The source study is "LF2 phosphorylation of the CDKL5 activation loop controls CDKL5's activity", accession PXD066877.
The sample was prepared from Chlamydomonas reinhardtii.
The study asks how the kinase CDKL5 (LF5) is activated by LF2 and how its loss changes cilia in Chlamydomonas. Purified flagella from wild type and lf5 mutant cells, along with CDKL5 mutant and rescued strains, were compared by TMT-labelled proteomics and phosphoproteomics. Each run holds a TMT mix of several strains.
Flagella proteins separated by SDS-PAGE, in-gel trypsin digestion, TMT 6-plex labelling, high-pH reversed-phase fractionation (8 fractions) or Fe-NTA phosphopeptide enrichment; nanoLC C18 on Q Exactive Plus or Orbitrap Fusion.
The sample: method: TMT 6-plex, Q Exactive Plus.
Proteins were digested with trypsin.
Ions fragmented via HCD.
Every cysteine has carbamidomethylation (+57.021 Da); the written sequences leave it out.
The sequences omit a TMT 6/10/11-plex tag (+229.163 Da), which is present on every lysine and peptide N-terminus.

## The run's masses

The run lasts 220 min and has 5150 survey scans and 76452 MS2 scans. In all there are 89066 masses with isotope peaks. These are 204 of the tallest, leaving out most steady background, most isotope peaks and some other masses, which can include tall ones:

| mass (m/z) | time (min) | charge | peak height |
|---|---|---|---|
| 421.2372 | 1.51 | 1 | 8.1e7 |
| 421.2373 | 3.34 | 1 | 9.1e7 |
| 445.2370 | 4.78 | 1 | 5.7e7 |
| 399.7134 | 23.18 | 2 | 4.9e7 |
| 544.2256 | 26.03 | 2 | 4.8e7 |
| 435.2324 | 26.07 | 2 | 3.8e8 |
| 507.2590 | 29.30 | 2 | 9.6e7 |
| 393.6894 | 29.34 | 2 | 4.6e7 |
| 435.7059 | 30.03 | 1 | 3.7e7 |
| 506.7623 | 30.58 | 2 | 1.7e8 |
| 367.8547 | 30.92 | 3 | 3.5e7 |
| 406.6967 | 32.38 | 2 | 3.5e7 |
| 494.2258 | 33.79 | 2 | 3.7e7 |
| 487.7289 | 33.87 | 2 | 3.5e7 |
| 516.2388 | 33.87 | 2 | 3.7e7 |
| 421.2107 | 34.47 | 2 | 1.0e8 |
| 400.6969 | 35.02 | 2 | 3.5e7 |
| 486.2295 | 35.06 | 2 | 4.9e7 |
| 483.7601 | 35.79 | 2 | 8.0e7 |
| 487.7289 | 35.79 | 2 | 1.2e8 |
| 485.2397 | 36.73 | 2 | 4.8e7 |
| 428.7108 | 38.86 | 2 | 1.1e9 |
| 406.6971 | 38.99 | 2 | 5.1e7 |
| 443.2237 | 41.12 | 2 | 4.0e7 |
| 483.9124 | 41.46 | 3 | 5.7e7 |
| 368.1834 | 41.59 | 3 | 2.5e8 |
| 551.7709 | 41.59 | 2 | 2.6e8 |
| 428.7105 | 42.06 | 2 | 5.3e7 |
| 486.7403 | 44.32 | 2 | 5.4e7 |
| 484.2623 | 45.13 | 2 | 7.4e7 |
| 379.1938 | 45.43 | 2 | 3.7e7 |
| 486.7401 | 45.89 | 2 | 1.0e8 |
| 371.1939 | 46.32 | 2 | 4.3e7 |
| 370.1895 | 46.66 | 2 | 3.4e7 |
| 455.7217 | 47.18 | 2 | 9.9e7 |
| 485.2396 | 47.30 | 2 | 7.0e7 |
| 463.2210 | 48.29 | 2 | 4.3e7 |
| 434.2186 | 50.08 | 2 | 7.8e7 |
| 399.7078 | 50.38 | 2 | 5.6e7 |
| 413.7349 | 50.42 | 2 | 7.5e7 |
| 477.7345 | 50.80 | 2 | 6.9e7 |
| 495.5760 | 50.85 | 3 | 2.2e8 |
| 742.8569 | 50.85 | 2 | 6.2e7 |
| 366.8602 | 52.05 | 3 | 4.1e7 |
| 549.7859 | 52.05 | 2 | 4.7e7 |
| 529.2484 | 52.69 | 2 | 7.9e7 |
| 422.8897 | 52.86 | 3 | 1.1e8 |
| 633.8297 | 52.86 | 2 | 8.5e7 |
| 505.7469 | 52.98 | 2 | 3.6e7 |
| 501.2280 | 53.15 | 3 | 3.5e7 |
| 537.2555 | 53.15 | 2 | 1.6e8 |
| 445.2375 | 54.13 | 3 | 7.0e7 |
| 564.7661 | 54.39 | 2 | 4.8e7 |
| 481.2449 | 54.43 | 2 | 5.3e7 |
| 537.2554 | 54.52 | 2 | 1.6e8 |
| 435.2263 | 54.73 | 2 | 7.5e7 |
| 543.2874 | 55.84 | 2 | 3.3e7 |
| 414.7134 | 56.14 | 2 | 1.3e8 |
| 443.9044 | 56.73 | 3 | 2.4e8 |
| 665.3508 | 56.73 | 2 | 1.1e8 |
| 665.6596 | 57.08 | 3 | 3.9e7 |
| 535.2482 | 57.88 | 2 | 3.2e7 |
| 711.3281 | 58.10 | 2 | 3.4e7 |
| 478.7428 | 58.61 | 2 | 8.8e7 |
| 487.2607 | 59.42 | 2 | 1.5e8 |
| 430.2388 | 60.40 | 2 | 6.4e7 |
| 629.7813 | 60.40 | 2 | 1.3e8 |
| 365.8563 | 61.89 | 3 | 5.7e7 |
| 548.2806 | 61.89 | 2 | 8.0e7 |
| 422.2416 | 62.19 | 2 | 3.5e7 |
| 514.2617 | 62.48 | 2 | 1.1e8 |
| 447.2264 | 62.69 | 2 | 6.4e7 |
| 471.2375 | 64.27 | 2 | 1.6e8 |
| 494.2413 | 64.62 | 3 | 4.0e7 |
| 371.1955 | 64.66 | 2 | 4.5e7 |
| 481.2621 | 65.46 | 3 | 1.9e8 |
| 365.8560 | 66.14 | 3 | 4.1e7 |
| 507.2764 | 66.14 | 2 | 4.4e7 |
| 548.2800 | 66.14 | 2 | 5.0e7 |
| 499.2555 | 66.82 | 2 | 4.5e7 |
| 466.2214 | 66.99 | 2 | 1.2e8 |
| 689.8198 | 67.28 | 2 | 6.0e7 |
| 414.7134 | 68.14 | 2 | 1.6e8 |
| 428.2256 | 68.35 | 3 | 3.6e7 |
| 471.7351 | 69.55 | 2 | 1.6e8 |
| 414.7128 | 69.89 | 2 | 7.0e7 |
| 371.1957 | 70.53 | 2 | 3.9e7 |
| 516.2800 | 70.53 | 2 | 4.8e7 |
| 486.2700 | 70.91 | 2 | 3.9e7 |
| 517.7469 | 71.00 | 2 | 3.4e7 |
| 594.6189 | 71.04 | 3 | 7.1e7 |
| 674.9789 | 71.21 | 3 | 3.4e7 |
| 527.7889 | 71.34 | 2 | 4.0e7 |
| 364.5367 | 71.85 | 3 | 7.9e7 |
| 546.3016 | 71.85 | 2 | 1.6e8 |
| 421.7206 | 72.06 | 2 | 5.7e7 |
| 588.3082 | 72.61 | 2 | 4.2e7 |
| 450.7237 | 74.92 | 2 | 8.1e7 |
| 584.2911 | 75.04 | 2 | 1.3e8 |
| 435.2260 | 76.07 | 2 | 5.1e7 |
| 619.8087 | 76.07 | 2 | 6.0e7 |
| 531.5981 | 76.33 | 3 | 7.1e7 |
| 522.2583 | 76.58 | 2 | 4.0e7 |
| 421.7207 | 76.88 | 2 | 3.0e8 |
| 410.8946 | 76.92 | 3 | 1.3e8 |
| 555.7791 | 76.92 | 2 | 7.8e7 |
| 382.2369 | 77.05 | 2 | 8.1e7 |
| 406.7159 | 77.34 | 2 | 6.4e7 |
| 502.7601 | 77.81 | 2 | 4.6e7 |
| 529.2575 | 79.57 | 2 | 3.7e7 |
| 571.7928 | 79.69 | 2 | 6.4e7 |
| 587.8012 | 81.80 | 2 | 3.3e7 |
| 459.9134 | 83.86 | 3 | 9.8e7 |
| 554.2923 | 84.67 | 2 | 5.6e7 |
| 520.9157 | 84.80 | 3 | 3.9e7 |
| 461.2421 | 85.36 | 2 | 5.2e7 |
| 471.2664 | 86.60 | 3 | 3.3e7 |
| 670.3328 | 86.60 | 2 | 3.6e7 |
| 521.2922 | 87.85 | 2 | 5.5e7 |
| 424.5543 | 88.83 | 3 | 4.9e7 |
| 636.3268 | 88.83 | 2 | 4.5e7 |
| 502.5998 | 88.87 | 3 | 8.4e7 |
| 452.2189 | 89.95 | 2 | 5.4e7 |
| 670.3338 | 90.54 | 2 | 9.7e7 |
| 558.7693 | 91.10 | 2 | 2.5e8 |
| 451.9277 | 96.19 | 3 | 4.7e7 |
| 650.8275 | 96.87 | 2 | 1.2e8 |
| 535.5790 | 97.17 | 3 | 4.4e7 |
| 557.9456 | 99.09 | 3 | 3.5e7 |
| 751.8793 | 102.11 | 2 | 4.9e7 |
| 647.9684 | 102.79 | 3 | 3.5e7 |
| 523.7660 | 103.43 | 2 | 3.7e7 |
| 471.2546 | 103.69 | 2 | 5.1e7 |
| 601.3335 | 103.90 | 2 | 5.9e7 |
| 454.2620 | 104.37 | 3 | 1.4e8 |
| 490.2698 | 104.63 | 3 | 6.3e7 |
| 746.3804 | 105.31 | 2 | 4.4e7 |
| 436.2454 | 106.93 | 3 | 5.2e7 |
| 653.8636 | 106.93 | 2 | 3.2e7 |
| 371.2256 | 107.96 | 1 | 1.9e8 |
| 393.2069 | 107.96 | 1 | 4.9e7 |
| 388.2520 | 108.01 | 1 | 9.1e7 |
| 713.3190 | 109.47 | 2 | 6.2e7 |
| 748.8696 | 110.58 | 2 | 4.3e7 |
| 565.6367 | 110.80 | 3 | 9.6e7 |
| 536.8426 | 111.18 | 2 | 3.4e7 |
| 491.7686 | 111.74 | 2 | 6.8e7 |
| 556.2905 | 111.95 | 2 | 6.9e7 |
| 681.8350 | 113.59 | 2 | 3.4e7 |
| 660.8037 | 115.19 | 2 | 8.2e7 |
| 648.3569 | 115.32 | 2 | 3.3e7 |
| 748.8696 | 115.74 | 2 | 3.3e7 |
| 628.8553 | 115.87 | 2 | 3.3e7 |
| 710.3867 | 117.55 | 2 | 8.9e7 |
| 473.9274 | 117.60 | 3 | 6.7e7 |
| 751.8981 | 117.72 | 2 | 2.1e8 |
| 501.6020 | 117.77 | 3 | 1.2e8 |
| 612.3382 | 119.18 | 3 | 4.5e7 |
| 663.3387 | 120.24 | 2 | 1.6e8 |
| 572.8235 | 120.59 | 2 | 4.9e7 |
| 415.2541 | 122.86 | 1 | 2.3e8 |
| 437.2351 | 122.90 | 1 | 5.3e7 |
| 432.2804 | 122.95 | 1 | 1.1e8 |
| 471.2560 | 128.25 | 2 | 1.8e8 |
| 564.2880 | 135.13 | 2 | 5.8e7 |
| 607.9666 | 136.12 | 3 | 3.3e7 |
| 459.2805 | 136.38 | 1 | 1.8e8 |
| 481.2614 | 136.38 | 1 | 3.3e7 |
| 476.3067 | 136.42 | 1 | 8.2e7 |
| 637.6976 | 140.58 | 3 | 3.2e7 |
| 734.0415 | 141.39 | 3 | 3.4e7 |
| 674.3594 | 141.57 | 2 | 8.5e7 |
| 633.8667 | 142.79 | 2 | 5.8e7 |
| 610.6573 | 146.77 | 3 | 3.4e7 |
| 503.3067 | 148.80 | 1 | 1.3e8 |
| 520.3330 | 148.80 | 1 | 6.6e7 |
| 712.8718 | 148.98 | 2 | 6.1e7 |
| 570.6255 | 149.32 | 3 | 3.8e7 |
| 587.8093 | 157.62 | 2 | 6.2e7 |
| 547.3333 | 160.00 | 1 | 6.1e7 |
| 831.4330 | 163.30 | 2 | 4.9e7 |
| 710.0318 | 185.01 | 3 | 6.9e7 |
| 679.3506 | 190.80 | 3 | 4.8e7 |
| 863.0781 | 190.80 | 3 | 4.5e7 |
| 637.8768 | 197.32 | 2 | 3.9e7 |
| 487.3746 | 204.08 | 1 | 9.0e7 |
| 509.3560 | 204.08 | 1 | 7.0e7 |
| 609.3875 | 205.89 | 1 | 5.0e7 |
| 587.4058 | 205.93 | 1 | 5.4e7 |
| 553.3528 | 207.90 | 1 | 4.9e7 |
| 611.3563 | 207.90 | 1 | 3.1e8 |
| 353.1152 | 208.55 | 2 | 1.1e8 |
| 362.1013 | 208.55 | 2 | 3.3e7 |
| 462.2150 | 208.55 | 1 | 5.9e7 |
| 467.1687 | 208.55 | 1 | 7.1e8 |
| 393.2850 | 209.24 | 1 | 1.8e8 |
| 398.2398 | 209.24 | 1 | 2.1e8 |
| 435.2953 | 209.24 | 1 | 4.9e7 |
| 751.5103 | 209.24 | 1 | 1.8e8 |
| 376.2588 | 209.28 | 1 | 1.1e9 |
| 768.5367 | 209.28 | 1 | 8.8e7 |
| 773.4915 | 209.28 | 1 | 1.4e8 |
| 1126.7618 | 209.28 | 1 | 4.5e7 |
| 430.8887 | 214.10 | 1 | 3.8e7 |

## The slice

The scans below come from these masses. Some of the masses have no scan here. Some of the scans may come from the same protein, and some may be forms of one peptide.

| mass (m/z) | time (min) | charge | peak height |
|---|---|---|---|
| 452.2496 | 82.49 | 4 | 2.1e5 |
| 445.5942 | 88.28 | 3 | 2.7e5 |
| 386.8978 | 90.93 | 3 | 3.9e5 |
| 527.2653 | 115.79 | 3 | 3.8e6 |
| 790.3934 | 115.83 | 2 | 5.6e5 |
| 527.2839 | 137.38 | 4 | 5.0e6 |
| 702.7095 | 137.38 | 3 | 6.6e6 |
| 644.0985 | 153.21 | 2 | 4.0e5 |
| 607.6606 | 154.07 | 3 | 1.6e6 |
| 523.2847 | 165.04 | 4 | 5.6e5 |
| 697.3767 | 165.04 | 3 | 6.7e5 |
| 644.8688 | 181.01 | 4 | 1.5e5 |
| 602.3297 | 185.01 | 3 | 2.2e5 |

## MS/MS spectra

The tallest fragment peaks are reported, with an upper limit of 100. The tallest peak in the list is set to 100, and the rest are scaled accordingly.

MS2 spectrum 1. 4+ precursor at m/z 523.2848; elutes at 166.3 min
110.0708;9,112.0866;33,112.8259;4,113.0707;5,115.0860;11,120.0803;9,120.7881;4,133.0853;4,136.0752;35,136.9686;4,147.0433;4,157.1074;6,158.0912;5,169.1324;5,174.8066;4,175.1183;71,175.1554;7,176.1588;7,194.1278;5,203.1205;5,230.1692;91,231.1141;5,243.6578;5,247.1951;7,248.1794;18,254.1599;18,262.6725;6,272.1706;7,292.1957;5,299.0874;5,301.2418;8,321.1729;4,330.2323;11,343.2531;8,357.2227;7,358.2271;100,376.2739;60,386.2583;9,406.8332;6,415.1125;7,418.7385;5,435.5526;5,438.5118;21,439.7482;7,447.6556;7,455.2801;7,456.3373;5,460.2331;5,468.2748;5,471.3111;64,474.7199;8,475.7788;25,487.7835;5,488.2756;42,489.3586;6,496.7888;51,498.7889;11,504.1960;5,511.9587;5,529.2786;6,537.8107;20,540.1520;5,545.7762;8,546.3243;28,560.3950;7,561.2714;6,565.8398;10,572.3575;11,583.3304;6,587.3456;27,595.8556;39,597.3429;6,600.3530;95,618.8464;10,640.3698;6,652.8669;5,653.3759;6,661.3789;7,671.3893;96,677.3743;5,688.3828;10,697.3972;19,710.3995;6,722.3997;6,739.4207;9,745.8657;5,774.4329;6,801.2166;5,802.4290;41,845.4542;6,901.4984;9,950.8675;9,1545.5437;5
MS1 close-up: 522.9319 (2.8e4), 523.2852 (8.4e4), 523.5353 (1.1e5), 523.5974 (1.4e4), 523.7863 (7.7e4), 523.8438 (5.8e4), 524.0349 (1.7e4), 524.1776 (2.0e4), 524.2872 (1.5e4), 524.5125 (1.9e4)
Sequence: QLEAMVVPRPIS(ph)RER - 99%
Protein: Uncharacterized protein (CHLRE_04g217914v5, A0A2K3DTF4)
Identified fragments: 112.0866 [immonium R-NH3], 157.1074 [y1-H2O+], 158.0912 [y1-NH3+], 175.1183 [y1+], 203.1205 [int. MV-CO], 230.1692 [cleaved tag], 231.1141 [int. MV], 254.1599 [int. PR], 330.2323 [a1+], 358.2271 [b1+], 471.3111 [b2+], 496.7888 [y8-H3PO4++], 498.7889 [prec-H3PO4++++], 529.2786 [y4-H3PO4+], 545.7762 [y8++], 546.3243 [y9-H3PO4++], 572.3575 [a3+], 583.3304 [b3-NH3+], 595.8556 [y10-H3PO4++], 600.3530 [b3+], 618.8464 [b9-NH3++], 653.3759 [b4-H2O+], 661.3789 [y11-H3PO4++], 671.3893 [b4+], 739.4207 [y6-H3PO4+], 774.4329 [a5+], 802.4290 [b5+], 901.4984 [b6+]

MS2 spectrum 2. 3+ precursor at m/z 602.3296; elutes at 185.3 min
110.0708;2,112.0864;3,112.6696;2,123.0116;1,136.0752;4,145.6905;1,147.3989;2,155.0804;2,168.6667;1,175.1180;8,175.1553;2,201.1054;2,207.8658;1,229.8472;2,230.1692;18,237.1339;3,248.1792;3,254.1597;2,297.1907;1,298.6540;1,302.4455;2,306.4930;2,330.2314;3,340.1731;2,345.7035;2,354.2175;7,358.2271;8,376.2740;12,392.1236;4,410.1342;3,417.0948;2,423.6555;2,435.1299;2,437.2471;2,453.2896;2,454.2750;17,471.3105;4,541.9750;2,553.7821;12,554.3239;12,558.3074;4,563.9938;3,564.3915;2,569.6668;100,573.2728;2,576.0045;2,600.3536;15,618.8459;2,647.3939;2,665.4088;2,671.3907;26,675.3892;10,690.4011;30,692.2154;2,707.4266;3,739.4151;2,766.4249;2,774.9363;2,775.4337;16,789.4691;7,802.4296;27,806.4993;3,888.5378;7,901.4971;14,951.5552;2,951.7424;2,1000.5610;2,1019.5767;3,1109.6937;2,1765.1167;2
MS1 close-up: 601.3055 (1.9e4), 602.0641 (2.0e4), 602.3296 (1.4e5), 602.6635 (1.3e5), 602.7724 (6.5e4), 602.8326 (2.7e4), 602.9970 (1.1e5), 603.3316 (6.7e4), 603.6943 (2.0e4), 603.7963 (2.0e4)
Compared with scan 1, the neutral mass is about 285.14 Da lighter. The peaks in common include scan 1's b1+, b2+, b3+, b4+, b5+, b6+ and y1+.
Sequence: QLEAMVVPRPIS(ph)R - 99%
Protein: Uncharacterized protein (CHLRE_04g217914v5, A0A2K3DTF4)
Identified fragments: 112.0864 [immonium R-NH3], 175.1180 [y1+], 230.1692 [cleaved tag], 254.1597 [int. PR], 330.2314 [a1+], 354.2175 [y6-H3PO4++], 358.2271 [b1+], 453.2896 [y8-H3PO4++], 454.2750 [y4-H3PO4+], 471.3105 [b2+], 554.3239 [y10-H3PO4++], 569.6668 [prec-H3PO4+++], 600.3536 [b3+], 618.8459 [b9-NH3++], 671.3907 [b4+], 675.3892 [y12-H3PO4++], 707.4266 [y6-H3PO4+], 802.4296 [b5+], 806.4993 [y7-H3PO4+], 901.4971 [b6+], 1000.5610 [b7+]

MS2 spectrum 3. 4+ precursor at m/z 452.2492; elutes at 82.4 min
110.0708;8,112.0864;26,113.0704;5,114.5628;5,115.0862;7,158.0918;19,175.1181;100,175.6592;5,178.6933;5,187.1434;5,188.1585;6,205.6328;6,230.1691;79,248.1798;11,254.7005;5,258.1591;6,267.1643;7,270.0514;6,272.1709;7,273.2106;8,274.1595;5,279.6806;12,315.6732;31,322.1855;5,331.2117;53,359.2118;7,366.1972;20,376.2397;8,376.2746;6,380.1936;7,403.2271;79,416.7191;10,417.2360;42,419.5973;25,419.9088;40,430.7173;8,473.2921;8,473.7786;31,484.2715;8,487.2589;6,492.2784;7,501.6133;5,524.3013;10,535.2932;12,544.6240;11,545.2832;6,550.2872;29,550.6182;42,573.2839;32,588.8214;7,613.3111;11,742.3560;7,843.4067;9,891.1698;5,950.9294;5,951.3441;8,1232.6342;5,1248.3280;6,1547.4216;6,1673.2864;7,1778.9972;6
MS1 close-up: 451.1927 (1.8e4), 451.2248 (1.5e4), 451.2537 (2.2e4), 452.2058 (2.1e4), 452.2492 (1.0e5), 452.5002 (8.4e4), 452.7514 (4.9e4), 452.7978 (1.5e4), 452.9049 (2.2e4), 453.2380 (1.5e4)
Sequence: ERDETIGDKER - 99%
Protein: Uncharacterized protein (CHLRE_04g217914v5, A0A2K3DTF4)
Identified fragments: 112.0864 [immonium R-NH3], 158.0918 [y1-NH3+], 175.1181 [y1+], 230.1691 [cleaved tag], 258.1591 [b2++], 315.6732 [b3++], 331.2117 [y3++], 359.2118 [b1+], 380.1936 [b4++], 417.2360 [y5++], 430.7173 [b5++], 473.2921 [int. DK], 473.7786 [y6++], 487.2589 [b6++], 501.6133 [b9+++], 524.3013 [y7++], 544.6240 [b10+++], 573.2839 [b8++], 588.8214 [y8++], 613.3111 [b3-NH3+], 742.3560 [b4-NH3+], 843.4067 [b5-NH3+]

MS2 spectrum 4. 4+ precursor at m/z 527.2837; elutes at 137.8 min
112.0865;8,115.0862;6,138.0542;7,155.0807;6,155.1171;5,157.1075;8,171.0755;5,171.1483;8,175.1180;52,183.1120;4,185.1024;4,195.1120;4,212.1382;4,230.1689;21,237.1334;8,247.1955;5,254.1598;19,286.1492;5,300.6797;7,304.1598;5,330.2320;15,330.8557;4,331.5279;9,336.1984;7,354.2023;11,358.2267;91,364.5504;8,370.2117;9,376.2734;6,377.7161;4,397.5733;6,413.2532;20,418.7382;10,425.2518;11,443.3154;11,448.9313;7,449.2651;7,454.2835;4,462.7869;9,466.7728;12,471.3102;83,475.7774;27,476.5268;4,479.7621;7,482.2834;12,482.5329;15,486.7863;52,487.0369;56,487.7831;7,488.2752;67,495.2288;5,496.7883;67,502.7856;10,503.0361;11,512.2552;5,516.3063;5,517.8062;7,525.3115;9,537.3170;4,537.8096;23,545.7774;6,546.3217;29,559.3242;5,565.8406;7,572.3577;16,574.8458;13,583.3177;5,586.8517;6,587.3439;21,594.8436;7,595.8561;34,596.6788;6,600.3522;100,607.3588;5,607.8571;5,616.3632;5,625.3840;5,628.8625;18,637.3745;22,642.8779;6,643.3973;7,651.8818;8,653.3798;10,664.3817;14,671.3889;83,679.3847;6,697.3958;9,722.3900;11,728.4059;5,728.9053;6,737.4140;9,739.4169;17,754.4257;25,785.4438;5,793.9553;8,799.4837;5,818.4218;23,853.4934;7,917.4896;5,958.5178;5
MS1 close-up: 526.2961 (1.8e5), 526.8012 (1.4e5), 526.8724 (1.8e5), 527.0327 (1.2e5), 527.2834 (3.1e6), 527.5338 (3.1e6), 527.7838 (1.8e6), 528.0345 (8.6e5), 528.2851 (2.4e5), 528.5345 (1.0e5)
Compared with scan 1, the neutral mass is about 16.00 Da heavier. The peaks in common include scan 1's b1+, b2+, b3+, b4+, y1+ and y8++. Moved by the same mass: that scan's b5+ to 818.4218, b6+ to 917.4896.
Sequence: QLEAM(ox)VVPRPIS(ph)RER - 99%
Protein: Uncharacterized protein (CHLRE_04g217914v5, A0A2K3DTF4)
Identified fragments: 112.0865 [immonium R-NH3], 157.1075 [y1-H2O+], 175.1180 [y1+], 230.1689 [cleaved tag], 254.1598 [int. PR], 286.1492 [y2-H2O+], 304.1598 [y2+], 330.2320 [a1+], 358.2267 [b1+], 370.2117 [y6-H3PO4++], 443.3154 [a2+], 454.2835 [b2-NH3+], 471.3102 [b2+], 496.7883 [y8-H3PO4++], 502.7856 [prec-H3PO4++++], 503.0361 [prec-H3PO4++++ 13C], 545.7774 [y8++], 546.3217 [y9-H3PO4++], 572.3577 [a3+], 595.8561 [y10-H3PO4++], 600.3522 [b3+], 643.3973 [a4+], 653.3798 [b4-H2O+], 671.3889 [b4+], 739.4169 [y6-H3PO4+], 754.4257 [b5-CH4SO+], 818.4218 [b5+], 853.4934 [b6-CH4SO+], 917.4896 [b6+]

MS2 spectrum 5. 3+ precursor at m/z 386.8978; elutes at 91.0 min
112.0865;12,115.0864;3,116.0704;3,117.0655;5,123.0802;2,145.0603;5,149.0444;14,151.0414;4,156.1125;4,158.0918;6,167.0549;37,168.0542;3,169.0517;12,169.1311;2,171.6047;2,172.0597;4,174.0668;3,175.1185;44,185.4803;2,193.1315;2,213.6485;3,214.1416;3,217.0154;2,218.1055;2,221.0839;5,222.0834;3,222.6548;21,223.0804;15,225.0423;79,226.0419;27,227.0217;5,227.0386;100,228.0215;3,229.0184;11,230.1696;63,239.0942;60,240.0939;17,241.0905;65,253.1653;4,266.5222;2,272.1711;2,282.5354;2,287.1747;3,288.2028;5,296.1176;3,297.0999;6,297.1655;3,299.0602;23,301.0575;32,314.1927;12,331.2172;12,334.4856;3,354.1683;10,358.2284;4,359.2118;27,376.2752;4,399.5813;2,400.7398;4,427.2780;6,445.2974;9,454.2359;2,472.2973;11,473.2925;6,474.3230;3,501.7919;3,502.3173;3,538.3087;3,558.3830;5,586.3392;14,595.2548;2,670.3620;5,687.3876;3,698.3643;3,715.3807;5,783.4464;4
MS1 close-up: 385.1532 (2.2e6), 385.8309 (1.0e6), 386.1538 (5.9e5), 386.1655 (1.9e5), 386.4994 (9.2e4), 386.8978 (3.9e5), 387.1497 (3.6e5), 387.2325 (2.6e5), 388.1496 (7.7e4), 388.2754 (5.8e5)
Sequence: EINELRR - 99%
Protein: Uncharacterized protein (CHLRE_04g217914v5, A0A2K3DTF4)
Identified fragments: 112.0865 [immonium R-NH3], 158.0918 [y1-NH3+], 175.1185 [y1+], 214.1416 [y3-NH3++], 222.6548 [y3++], 230.1696 [cleaved tag], 287.1747 [y4++], 314.1927 [y2-NH3+], 331.2172 [y2+], 359.2118 [b1+], 400.7398 [y6++], 427.2780 [y3-NH3+], 472.2973 [b2+], 586.3392 [b3+], 670.3620 [y5-NH3+], 687.3876 [y5+], 715.3807 [b4+], 783.4464 [y6-NH3+]

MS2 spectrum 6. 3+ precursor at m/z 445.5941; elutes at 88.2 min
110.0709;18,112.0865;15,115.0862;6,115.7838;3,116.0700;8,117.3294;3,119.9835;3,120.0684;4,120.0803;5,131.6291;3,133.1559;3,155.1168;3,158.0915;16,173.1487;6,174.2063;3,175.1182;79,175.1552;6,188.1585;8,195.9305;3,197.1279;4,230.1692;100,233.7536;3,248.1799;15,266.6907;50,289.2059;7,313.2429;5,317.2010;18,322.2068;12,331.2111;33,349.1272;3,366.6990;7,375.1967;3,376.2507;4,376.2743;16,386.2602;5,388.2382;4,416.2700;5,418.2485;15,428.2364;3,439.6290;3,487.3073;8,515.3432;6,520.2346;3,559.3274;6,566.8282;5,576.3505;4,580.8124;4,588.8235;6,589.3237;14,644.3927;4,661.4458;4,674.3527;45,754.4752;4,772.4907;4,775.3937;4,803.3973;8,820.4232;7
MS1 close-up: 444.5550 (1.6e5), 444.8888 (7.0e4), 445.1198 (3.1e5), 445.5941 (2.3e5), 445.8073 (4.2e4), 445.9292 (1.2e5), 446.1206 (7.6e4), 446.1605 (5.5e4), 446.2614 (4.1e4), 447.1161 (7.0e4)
Sequence: SELDEKR - 90%
Protein: Uncharacterized protein (CHLRE_04g217914v5, A0A2K3DTF4)
Identified fragments: 112.0865 [immonium R-NH3], 158.0915 [y1-NH3+], 175.1182 [y1+], 230.1692 [cleaved tag], 266.6907 [y2++], 289.2059 [a1+], 317.2010 [b1+], 322.2068 [y3-H2O++], 331.2111 [y3++], 418.2485 [a2+], 428.2364 [b2-H2O+], 487.3073 [int. EK], 515.3432 [y2-NH3+], 559.3274 [b3+], 644.3927 [y3-NH3+], 674.3527 [b4+], 803.3973 [b5+]

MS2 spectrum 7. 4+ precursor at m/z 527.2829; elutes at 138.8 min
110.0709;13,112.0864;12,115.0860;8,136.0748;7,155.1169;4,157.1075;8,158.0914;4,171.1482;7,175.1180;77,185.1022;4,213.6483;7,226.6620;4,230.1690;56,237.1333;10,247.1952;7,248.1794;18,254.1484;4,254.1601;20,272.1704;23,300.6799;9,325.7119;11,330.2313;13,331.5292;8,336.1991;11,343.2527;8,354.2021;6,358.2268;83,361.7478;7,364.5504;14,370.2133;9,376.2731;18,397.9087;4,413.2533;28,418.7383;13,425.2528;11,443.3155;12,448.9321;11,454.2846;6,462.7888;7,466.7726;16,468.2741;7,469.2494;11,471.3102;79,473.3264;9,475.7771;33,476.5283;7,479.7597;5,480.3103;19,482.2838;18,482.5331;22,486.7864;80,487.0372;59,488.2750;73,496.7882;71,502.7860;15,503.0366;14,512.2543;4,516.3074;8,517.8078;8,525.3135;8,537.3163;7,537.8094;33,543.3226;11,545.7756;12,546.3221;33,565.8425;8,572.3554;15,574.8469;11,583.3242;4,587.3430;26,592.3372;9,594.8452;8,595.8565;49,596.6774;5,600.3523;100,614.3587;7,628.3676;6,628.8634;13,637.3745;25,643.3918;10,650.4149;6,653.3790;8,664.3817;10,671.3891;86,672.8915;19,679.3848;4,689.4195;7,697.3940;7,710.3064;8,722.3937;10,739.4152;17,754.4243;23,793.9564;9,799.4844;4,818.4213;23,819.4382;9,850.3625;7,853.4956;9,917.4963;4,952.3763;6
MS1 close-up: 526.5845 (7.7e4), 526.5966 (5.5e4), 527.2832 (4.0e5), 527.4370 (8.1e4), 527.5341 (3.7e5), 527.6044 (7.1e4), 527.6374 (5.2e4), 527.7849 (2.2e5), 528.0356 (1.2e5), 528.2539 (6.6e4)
Same precursor as scan 4. The peaks in common include scan 4's b1+, b2+, b3+, b4+, b5+, b6+, y1+ and y8++.
Sequence: QLEAM(ox)VVPRPIS(ph)RER - 99%
Protein: Uncharacterized protein (CHLRE_04g217914v5, A0A2K3DTF4)
Identified fragments: 112.0864 [immonium R-NH3], 157.1075 [y1-H2O+], 158.0914 [y1-NH3+], 175.1180 [y1+], 230.1690 [cleaved tag], 330.2313 [a1+], 358.2268 [b1+], 370.2133 [y6-H3PO4++], 443.3155 [a2+], 454.2846 [b2-NH3+], 471.3102 [b2+], 496.7882 [y8-H3PO4++], 502.7860 [prec-H3PO4++++], 503.0366 [prec-H3PO4++++ 13C], 545.7756 [y8++], 546.3221 [y9-H3PO4++], 572.3554 [a3+], 583.3242 [b3-NH3+], 595.8565 [y10-H3PO4++], 600.3523 [b3+], 643.3918 [a4+], 653.3790 [b4-H2O+], 671.3891 [b4+], 739.4152 [y6-H3PO4+], 754.4243 [b5-CH4SO+], 818.4213 [b5+], 853.4956 [b6-CH4SO+], 917.4963 [b6+]

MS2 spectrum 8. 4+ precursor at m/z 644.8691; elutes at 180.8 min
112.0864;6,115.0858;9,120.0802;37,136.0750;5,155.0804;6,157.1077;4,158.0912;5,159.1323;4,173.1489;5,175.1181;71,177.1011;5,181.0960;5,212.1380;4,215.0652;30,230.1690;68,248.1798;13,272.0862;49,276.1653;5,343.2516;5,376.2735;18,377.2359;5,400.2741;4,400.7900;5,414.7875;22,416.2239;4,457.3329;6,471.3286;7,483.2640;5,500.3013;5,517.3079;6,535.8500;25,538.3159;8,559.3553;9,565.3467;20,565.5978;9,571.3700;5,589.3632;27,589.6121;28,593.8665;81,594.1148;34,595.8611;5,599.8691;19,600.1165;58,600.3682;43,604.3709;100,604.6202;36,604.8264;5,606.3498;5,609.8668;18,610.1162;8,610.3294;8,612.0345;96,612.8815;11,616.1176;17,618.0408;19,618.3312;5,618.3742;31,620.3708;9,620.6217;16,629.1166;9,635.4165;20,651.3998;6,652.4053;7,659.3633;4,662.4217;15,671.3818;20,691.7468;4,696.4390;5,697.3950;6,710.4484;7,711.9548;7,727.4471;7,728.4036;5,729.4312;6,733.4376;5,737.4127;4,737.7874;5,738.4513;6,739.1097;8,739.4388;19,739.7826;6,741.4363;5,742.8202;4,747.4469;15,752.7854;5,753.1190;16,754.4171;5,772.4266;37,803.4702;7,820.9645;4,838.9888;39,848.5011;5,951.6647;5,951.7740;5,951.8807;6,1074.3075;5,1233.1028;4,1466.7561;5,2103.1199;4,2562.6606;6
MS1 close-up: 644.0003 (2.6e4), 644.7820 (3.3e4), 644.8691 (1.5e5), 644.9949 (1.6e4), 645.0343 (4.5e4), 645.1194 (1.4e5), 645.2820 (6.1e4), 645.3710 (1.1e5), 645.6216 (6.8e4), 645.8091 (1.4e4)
Sequence: IKQLEAM(ox)VVPRPIS(ph)RER - 85%
Protein: Uncharacterized protein (CHLRE_04g217914v5, A0A2K3DTF4)
Identified fragments: 112.0864 [immonium R-NH3], 157.1077 [y1-H2O+], 158.0912 [y1-NH3+], 175.1181 [y1+], 230.1690 [cleaved tag], 343.2516 [b1+], 414.7875 [b3++], 471.3286 [b4++], 535.8500 [b5++], 571.3700 [b6++], 595.8611 [y10-H3PO4++], 620.3708 [prec-H3PO4++++], 620.6217 [prec-H3PO4++++ 13C]

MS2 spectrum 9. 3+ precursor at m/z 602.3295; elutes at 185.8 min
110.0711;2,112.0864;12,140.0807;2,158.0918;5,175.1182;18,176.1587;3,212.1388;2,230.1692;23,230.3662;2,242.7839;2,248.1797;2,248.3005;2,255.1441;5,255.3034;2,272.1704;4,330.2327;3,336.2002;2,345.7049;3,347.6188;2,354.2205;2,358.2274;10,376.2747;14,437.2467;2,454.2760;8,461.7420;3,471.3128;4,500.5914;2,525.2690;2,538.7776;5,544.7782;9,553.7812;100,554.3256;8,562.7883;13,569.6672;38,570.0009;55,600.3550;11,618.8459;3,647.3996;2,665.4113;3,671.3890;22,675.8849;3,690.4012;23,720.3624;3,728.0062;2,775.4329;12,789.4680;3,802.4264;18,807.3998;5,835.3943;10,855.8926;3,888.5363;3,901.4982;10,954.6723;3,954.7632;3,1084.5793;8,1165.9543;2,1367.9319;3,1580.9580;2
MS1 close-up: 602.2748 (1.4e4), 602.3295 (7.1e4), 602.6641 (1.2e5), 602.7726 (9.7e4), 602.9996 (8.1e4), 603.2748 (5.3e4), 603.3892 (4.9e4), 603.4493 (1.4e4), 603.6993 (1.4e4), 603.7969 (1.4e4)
The same precursor as scan 2. Recurring here: that scan's b1+, b2+, b3+, b4+, b5+, b6+ and y1+.
Sequence: QLEAMVVPRPIS(ph)R - 99%
Protein: Uncharacterized protein (CHLRE_04g217914v5, A0A2K3DTF4)
Identified fragments: 112.0864 [immonium R-NH3], 158.0918 [y1-NH3+], 175.1182 [y1+], 230.1692 [cleaved tag], 330.2327 [a1+], 354.2205 [y6-H3PO4++], 358.2274 [b1+], 454.2760 [y4-H3PO4+], 471.3128 [b2+], 554.3256 [y10-H3PO4++], 569.6672 [prec-H3PO4+++], 570.0009 [prec-H3PO4+++ 13C], 600.3550 [b3+], 618.8459 [b9-NH3++], 671.3890 [b4+], 675.8849 [b10++], 802.4264 [b5+], 901.4982 [b6+]

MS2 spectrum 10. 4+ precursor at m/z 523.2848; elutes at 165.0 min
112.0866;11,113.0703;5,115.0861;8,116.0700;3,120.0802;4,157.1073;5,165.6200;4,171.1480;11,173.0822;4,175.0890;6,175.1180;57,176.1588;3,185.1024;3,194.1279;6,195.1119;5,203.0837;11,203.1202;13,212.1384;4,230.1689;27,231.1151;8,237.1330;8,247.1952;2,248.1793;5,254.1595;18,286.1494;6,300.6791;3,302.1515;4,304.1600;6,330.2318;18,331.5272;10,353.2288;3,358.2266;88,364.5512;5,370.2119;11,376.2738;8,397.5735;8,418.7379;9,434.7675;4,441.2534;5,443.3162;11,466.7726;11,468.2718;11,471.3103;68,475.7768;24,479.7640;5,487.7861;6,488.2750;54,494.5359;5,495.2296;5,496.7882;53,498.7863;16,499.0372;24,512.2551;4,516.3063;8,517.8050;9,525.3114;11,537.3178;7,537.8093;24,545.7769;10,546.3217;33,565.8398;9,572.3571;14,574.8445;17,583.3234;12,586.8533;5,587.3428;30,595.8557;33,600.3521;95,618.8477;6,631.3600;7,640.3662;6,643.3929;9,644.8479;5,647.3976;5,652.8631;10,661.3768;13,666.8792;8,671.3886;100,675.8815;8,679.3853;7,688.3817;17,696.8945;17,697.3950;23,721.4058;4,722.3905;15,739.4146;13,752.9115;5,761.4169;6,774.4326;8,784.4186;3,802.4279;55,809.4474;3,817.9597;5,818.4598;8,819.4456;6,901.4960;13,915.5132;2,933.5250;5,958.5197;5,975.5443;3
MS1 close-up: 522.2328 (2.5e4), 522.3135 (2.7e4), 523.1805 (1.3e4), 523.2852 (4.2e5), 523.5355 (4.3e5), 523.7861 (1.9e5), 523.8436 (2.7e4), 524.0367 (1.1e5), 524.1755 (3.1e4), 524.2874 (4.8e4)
The same precursor as scan 1. Recurring here: that scan's b1+, b2+, b3+, b4+, b5+, b6+, y1+ and y8++.
Sequence: QLEAMVVPRPIS(ph)RER - 99%
Protein: Uncharacterized protein (CHLRE_04g217914v5, A0A2K3DTF4)
Identified fragments: 112.0866 [immonium R-NH3], 157.1073 [y1-H2O+], 175.0890 [int. AM-CO], 175.1180 [y1+], 203.0837 [int. AM], 203.1202 [int. MV-CO], 230.1689 [cleaved tag], 231.1151 [int. MV], 254.1595 [int. PR], 286.1494 [y2-H2O+], 302.1515 [int. AMV], 304.1600 [y2+], 330.2318 [a1+], 353.2288 [int. VPR], 358.2266 [b1+], 370.2119 [y6-H3PO4++], 443.3162 [a2+], 471.3103 [b2+], 496.7882 [y8-H3PO4++], 498.7863 [prec-H3PO4++++], 499.0372 [prec-H3PO4++++ 13C], 545.7769 [y8++], 546.3217 [y9-H3PO4++], 572.3571 [a3+], 583.3234 [b3-NH3+], 595.8557 [y10-H3PO4++], 600.3521 [b3+], 618.8477 [b9-NH3++], 643.3929 [a4+], 644.8479 [y10++], 661.3768 [y11-H3PO4++], 666.8792 [b10-H2O++], 671.3886 [b4+], 675.8815 [b10++], 696.8945 [y12-H3PO4++], 697.3950 [y12-H3PO4++ 13C], 739.4146 [y6-H3PO4+], 761.4169 [y13-H3PO4++], 774.4326 [a5+], 784.4186 [b5-H2O+], 802.4279 [b5+], 817.9597 [y14-H3PO4++], 818.4598 [y14-H3PO4++ 13C], 901.4960 [b6+]

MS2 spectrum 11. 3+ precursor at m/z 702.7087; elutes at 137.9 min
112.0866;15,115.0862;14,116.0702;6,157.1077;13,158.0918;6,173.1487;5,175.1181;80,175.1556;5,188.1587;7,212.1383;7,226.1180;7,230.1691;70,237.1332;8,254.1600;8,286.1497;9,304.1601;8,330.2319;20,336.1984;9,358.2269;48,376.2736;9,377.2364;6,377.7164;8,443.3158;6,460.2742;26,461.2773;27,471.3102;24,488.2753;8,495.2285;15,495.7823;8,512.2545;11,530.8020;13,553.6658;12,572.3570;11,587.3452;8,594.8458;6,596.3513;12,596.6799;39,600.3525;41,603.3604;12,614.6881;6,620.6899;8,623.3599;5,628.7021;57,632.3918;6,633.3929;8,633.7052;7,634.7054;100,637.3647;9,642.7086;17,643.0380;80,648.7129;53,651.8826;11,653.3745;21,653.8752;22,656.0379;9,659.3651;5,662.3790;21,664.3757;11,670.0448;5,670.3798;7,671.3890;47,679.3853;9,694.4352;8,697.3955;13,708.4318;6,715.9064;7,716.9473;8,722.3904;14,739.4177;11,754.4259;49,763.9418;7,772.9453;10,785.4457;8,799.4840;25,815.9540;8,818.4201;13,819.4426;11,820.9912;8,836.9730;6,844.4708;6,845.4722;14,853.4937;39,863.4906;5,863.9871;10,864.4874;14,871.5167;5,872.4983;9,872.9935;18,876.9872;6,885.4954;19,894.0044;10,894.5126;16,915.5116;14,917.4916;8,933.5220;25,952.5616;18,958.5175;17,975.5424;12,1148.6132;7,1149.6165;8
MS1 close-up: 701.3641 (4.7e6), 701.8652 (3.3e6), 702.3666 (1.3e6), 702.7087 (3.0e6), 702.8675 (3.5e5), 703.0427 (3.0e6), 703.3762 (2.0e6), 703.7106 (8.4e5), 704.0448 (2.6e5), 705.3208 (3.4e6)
The same neutral mass as scan 4, in a different charge state and at about the same time. Recurring here: that scan's b1+, b2+, b3+, b4+, b5+, b6+, y1+ and y2+.
Sequence: QLEAM(ox)VVPRPIS(ph)RER - 99%
Protein: Uncharacterized protein (CHLRE_04g217914v5, A0A2K3DTF4)
Identified fragments: 112.0866 [immonium R-NH3], 157.1077 [y1-H2O+], 158.0918 [y1-NH3+], 175.1181 [y1+], 230.1691 [cleaved tag], 286.1497 [y2-H2O+], 304.1601 [y2+], 330.2319 [a1+], 358.2269 [b1+], 443.3158 [a2+], 471.3102 [b2+], 572.3570 [a3+], 600.3525 [b3+], 653.3745 [b4-H2O+], 670.0448 [prec-H3PO4+++], 670.3798 [prec-H3PO4+++ 13C], 671.3890 [b4+], 739.4177 [y6-H3PO4+], 754.4259 [b5-CH4SO+], 818.4201 [b5+], 853.4937 [b6-CH4SO+], 917.4916 [b6+], 952.5616 [b7-CH4SO+]

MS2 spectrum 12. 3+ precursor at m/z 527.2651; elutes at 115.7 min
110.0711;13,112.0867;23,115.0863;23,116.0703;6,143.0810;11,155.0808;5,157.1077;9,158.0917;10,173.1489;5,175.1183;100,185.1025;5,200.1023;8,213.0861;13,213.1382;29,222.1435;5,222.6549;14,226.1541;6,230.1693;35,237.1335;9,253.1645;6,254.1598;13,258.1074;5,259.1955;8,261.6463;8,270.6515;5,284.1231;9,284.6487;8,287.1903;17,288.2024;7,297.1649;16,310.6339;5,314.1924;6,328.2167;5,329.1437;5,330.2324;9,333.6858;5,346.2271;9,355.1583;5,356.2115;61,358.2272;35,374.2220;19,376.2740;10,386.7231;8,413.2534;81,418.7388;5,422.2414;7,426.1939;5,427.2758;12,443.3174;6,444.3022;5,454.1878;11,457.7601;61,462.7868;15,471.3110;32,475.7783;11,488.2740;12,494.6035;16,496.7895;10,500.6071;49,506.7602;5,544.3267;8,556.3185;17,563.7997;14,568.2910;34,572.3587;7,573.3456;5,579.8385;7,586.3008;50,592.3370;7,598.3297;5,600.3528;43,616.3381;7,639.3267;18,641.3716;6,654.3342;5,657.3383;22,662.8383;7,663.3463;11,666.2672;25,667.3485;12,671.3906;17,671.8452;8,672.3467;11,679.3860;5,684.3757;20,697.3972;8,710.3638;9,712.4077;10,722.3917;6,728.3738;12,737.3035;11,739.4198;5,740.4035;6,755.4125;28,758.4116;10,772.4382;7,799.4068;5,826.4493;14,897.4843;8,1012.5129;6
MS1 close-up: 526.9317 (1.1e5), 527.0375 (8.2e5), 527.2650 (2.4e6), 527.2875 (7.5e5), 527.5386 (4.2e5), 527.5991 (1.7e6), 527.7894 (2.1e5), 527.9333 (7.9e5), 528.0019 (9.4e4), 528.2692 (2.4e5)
Sequence: GS(ph)PDAAAQELRR - 99%
Protein: Uncharacterized protein (CHLRE_04g217914v5, A0A2K3DTF4)
Identified fragments: 112.0867 [immonium R-NH3], 157.1077 [y1-H2O+], 158.0917 [y1-NH3+], 175.1183 [y1+], 222.6549 [y3++], 230.1693 [cleaved tag], 258.1074 [int. DAA], 259.1955 [a1+], 284.1231 [int. PDA], 287.1903 [b1+], 314.1924 [y2-NH3+], 329.1437 [int. AQE], 355.1583 [int. PDAA], 356.2115 [b2-H3PO4+], 386.7231 [y6++], 422.2414 [y7++], 426.1939 [a2+], 427.2758 [y3-NH3+], 444.3022 [y3+], 454.1878 [b2+], 457.7601 [y8++], 494.6035 [prec-H3PO4+++], 506.7602 [y9-NH3++], 556.3185 [y4-NH3+], 563.7997 [y10++], 568.2910 [b4-H3PO4+], 573.3456 [y4+], 639.3267 [b5-H3PO4+], 666.2672 [b4+], 684.3757 [y5-NH3+], 710.3638 [b6-H3PO4+], 737.3035 [b5+], 755.4125 [y6-NH3+], 772.4382 [y6+], 826.4493 [y7-NH3+], 897.4843 [y8-NH3+], 1012.5129 [y9-NH3+]

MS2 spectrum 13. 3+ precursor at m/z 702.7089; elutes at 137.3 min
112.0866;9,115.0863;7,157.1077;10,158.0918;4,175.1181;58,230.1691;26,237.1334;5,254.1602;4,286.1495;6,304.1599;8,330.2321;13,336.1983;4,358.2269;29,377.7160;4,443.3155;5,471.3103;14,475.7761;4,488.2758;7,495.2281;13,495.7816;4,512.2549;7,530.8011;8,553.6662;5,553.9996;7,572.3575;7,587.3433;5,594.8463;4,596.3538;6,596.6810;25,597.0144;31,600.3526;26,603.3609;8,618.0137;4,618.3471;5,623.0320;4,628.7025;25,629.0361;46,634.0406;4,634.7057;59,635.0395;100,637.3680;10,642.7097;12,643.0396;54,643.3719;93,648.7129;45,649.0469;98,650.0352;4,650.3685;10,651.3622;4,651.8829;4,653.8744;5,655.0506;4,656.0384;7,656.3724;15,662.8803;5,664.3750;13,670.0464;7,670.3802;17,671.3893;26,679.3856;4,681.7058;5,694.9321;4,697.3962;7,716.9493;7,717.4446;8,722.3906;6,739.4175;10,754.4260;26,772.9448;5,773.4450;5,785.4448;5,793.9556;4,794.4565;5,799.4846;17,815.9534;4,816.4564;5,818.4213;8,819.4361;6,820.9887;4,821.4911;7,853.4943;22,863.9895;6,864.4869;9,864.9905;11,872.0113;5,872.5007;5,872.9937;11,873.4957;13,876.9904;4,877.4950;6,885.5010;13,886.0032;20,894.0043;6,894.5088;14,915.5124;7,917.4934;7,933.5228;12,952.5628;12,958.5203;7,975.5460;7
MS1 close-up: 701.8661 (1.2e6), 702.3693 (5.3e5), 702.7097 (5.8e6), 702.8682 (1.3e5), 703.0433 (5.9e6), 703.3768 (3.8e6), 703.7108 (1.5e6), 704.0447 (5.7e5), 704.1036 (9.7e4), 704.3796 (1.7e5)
The same precursor as scan 11. Shared peaks include scan 11's b1+, b2+, b3+, b4+, b5+, b6+, y1+ and y2+.
Sequence: QLEAM(ox)VVPRPIS(ph)RER - 99%
Protein: Uncharacterized protein (CHLRE_04g217914v5, A0A2K3DTF4)
Identified fragments: 112.0866 [immonium R-NH3], 157.1077 [y1-H2O+], 158.0918 [y1-NH3+], 175.1181 [y1+], 230.1691 [cleaved tag], 286.1495 [y2-H2O+], 304.1599 [y2+], 330.2321 [a1+], 358.2269 [b1+], 443.3155 [a2+], 471.3103 [b2+], 572.3575 [a3+], 600.3526 [b3+], 670.0464 [prec-H3PO4+++], 670.3802 [prec-H3PO4+++ 13C], 671.3893 [b4+], 739.4175 [y6-H3PO4+], 754.4260 [b5-CH4SO+], 818.4213 [b5+], 853.4943 [b6-CH4SO+], 917.4934 [b6+], 952.5628 [b7-CH4SO+]

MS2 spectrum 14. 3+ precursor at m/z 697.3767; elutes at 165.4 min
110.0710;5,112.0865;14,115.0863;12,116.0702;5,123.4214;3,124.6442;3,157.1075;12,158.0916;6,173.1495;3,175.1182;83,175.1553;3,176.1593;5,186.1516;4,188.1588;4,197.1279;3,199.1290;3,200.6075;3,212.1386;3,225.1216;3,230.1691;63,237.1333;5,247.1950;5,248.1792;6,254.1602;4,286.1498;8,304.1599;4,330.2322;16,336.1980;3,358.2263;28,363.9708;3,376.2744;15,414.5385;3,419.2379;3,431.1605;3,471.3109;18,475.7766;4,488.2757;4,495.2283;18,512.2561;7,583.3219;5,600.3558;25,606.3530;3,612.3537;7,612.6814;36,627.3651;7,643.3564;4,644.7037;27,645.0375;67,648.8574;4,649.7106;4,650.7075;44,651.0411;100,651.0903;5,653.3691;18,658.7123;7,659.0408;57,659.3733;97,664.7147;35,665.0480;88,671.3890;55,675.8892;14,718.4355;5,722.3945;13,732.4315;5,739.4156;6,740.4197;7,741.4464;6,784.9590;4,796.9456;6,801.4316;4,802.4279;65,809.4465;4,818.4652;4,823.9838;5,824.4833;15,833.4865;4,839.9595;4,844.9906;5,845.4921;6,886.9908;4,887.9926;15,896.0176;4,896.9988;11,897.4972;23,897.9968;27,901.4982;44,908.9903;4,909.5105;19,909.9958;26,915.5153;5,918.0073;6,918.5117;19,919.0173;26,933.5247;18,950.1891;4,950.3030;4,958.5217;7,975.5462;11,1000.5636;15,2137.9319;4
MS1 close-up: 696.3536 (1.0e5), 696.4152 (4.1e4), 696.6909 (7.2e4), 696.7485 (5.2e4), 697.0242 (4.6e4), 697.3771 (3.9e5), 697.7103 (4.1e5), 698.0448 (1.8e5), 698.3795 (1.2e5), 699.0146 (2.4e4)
The same neutral mass as scan 1, at another charge. Shared peaks include scan 1's b1+, b2+, b3+, b4+, b5+, b6+ and y1+.
Sequence: QLEAMVVPRPIS(ph)RER - 99%
Protein: Uncharacterized protein (CHLRE_04g217914v5, A0A2K3DTF4)
Identified fragments: 112.0865 [immonium R-NH3], 157.1075 [y1-H2O+], 158.0916 [y1-NH3+], 175.1182 [y1+], 230.1691 [cleaved tag], 286.1498 [y2-H2O+], 304.1599 [y2+], 330.2322 [a1+], 358.2263 [b1+], 471.3109 [b2+], 583.3219 [b3-NH3+], 600.3558 [b3+], 627.3651 [b9++], 664.7147 [prec-H3PO4+++], 671.3890 [b4+], 675.8892 [b10++], 732.4315 [b11++], 739.4156 [y6-H3PO4+], 802.4279 [b5+], 844.9906 [b13-H3PO4++], 845.4921 [b13-H3PO4++ 13C], 901.4982 [b6+], 909.5105 [b14-H3PO4++], 1000.5636 [b7+]

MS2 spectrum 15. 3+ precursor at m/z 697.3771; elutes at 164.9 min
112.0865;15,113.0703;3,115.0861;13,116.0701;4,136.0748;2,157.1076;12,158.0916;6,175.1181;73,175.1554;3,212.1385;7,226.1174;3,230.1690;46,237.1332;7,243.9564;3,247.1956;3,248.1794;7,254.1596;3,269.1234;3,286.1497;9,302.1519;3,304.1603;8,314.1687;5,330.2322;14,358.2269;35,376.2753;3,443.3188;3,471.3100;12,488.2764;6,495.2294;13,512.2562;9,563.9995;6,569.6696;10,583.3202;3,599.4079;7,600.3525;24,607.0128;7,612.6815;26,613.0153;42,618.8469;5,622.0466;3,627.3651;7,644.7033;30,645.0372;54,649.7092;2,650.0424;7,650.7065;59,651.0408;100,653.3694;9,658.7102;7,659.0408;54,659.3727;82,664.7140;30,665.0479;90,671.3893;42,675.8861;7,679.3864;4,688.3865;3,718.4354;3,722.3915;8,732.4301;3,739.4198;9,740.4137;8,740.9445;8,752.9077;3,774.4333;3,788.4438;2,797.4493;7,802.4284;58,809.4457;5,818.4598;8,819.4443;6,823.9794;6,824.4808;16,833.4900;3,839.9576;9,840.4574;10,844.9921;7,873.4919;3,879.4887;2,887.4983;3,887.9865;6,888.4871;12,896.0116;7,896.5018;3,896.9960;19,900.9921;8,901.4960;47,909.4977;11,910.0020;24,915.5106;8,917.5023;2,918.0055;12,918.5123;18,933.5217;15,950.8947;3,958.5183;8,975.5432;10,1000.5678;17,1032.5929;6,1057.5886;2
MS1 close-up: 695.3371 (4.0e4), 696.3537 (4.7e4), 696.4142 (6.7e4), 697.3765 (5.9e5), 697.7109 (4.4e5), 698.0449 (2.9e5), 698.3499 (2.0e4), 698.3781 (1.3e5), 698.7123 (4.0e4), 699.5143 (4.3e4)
The same neutral mass as scan 1, at another charge. Shared peaks include that scan's b1+, b2+, b3+, b4+, b5+, b6+ and y1+.
Sequence: QLEAMVVPRPIS(ph)RER - 99%
Protein: Uncharacterized protein (CHLRE_04g217914v5, A0A2K3DTF4)
Identified fragments: 112.0865 [immonium R-NH3], 157.1076 [y1-H2O+], 158.0916 [y1-NH3+], 175.1181 [y1+], 230.1690 [cleaved tag], 286.1497 [y2-H2O+], 302.1519 [int. AMV], 304.1603 [y2+], 314.1687 [int. LEA], 330.2322 [a1+], 358.2269 [b1+], 443.3188 [a2+], 471.3100 [b2+], 583.3202 [b3-NH3+], 600.3525 [b3+], 618.8469 [b9-NH3++], 627.3651 [b9++], 664.7140 [prec-H3PO4+++], 671.3893 [b4+], 675.8861 [b10++], 732.4301 [b11++], 739.4198 [y6-H3PO4+], 774.4333 [a5+], 802.4284 [b5+], 844.9921 [b13-H3PO4++], 901.4960 [b6+], 1000.5678 [b7+]

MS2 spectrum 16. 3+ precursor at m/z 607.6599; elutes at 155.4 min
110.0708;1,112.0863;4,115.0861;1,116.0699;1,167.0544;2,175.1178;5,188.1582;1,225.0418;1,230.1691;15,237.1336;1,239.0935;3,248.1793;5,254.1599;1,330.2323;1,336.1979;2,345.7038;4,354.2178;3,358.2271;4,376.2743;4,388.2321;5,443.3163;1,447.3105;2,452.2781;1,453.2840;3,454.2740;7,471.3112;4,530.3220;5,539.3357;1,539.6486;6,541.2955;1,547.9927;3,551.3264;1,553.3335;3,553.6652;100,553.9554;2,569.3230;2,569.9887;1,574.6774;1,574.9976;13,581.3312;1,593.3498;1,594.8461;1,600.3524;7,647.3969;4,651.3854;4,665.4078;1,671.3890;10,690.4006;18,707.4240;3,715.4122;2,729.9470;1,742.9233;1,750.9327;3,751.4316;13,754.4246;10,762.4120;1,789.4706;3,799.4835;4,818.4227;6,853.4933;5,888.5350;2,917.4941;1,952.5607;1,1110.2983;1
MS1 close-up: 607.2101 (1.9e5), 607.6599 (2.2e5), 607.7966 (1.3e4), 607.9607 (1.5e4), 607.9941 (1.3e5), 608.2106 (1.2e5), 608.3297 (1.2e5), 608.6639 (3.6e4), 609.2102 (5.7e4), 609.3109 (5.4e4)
Relative to scan 2, the neutral mass is about 15.99 Da heavier. Shared peaks include that scan's b1+, b2+, b3+, b4+ and y1+. Shifted by that mass: scan 2's b5+ to 818.4227, b6+ to 917.4941.
Sequence: QLEAM(ox)VVPRPIS(ph)R - 99%
Protein: Uncharacterized protein (CHLRE_04g217914v5, A0A2K3DTF4)
Identified fragments: 112.0863 [immonium R-NH3], 175.1178 [y1+], 230.1691 [cleaved tag], 330.2323 [a1+], 354.2178 [y6-H3PO4++], 358.2271 [b1+], 443.3163 [a2+], 453.2840 [y8-H3PO4++], 454.2740 [y4-H3PO4+], 471.3112 [b2+], 574.9976 [prec-H3PO4+++], 600.3524 [b3+], 671.3890 [b4+], 707.4240 [y6-H3PO4+], 754.4246 [b5-CH4SO+], 818.4227 [b5+], 853.4933 [b6-CH4SO+], 917.4941 [b6+], 952.5607 [b7-CH4SO+]

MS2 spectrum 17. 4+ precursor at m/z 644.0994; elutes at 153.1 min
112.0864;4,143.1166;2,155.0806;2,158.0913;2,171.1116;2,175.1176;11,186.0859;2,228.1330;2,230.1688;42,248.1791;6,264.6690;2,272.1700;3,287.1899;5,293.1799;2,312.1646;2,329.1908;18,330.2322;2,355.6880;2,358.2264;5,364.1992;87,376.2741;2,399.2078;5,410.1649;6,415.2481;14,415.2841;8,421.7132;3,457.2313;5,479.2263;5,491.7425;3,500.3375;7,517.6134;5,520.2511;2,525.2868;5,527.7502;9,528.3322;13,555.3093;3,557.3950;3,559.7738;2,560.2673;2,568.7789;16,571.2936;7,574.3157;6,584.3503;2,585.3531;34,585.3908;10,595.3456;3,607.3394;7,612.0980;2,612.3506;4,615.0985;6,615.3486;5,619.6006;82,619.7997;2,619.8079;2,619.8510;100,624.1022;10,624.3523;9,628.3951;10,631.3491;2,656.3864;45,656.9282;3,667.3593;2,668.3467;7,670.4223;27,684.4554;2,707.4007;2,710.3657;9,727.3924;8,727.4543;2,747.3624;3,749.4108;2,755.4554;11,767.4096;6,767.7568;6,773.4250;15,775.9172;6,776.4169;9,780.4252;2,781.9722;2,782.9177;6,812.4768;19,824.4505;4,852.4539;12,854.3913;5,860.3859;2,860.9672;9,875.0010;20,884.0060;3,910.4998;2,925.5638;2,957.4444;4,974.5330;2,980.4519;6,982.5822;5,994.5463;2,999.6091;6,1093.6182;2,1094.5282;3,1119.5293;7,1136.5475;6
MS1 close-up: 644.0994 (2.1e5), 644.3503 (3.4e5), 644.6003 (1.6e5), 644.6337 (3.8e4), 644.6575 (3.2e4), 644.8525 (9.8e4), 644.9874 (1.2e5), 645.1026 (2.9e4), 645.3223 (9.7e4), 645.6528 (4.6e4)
Sequence: GAGLGAVGLGKPGS(ph)AN(deam)GGAGRPGR - 90%
Protein: Uncharacterized protein (CHLRE_04g217914v5, A0A2K3DTF4)
Identified fragments: 112.0864 [immonium R-NH3], 143.1166 [int. GL-CO], 155.0806 [int. PG], 158.0913 [y1-NH3+], 171.1116 [int. GL], 175.1176 [y1+], 186.0859 [int. GGA], 228.1330 [int. GLG], 230.1688 [cleaved tag], 287.1899 [b1+], 312.1646 [y3-NH3+], 329.1908 [y3+], 330.2322 [a2+], 355.6880 [y8-NH3++], 358.2264 [b2+], 364.1992 [y8++], 415.2481 [b3+], 415.2841 [int. GK], 421.7132 [y9++], 457.2313 [y10++], 491.7425 [y11-H3PO4++], 500.3375 [a4+], 520.2511 [y12-H3PO4++], 525.2868 [y5-NH3+], 528.3322 [b4+], 568.7789 [y13-H3PO4++], 585.3531 [b5+], 585.3908 [int. GLGK], 619.6006 [prec-H3PO4++++], 619.8510 [prec-H3PO4++++ 13C], 628.3951 [a6+], 656.3864 [b6+], 670.4223 [b11++], 710.3657 [y8-NH3+], 727.3924 [y8+], 755.4554 [b7+], 775.9172 [y15-H3PO4++], 776.4169 [y15-H3PO4++ 13C], 781.9722 [b14-H3PO4++], 812.4768 [b8+], 860.9672 [y17-H3PO4++], 875.0010 [b16-H3PO4++], 910.4998 [y18-H3PO4++], 925.5638 [b9+], 974.5330 [y20-H3PO4++], 982.5822 [b10+], 1136.5475 [y13-H3PO4+]

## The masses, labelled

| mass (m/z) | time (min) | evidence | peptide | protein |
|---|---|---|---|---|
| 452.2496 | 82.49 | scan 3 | ERDETIGDKER | Uncharacterized protein (A0A2K3DTF4) |
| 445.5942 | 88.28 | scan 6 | SELDEKR | Uncharacterized protein (A0A2K3DTF4) |
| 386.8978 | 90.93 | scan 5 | EINELRR | Uncharacterized protein (A0A2K3DTF4) |
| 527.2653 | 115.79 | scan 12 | GS(ph)PDAAAQELRR | Uncharacterized protein (A0A2K3DTF4) |
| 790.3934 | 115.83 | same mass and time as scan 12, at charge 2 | GS(ph)PDAAAQELRR | Uncharacterized protein (A0A2K3DTF4) |
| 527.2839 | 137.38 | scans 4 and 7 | QLEAM(ox)VVPRPIS(ph)RER | Uncharacterized protein (A0A2K3DTF4) |
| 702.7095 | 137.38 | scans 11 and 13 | QLEAM(ox)VVPRPIS(ph)RER | Uncharacterized protein (A0A2K3DTF4) |
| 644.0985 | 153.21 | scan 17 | GAGLGAVGLGKPGS(ph)AN(deam)GGAGRPGR | Uncharacterized protein (A0A2K3DTF4) |
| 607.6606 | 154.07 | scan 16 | QLEAM(ox)VVPRPIS(ph)R | Uncharacterized protein (A0A2K3DTF4) |
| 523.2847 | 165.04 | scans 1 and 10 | QLEAMVVPRPIS(ph)RER | Uncharacterized protein (A0A2K3DTF4) |
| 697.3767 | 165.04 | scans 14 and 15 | QLEAMVVPRPIS(ph)RER | Uncharacterized protein (A0A2K3DTF4) |
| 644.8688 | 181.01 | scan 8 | IKQLEAM(ox)VVPRPIS(ph)RER | Uncharacterized protein (A0A2K3DTF4) |
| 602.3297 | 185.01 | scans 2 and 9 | QLEAMVVPRPIS(ph)R | Uncharacterized protein (A0A2K3DTF4) |

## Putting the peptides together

- Scans 1, 2, 3, 4, 5, 6, 7, 8, 9, 10, 11, 12, 13, 14, 15, 16 and 17: 8 peptides of Uncharacterized protein (CHLRE_04g217914v5, A0A2K3DTF4). These scans cover residues 650-656, 915-925, 1109-1115, 1122-1157 and 1180-1196 of its 1316 residues.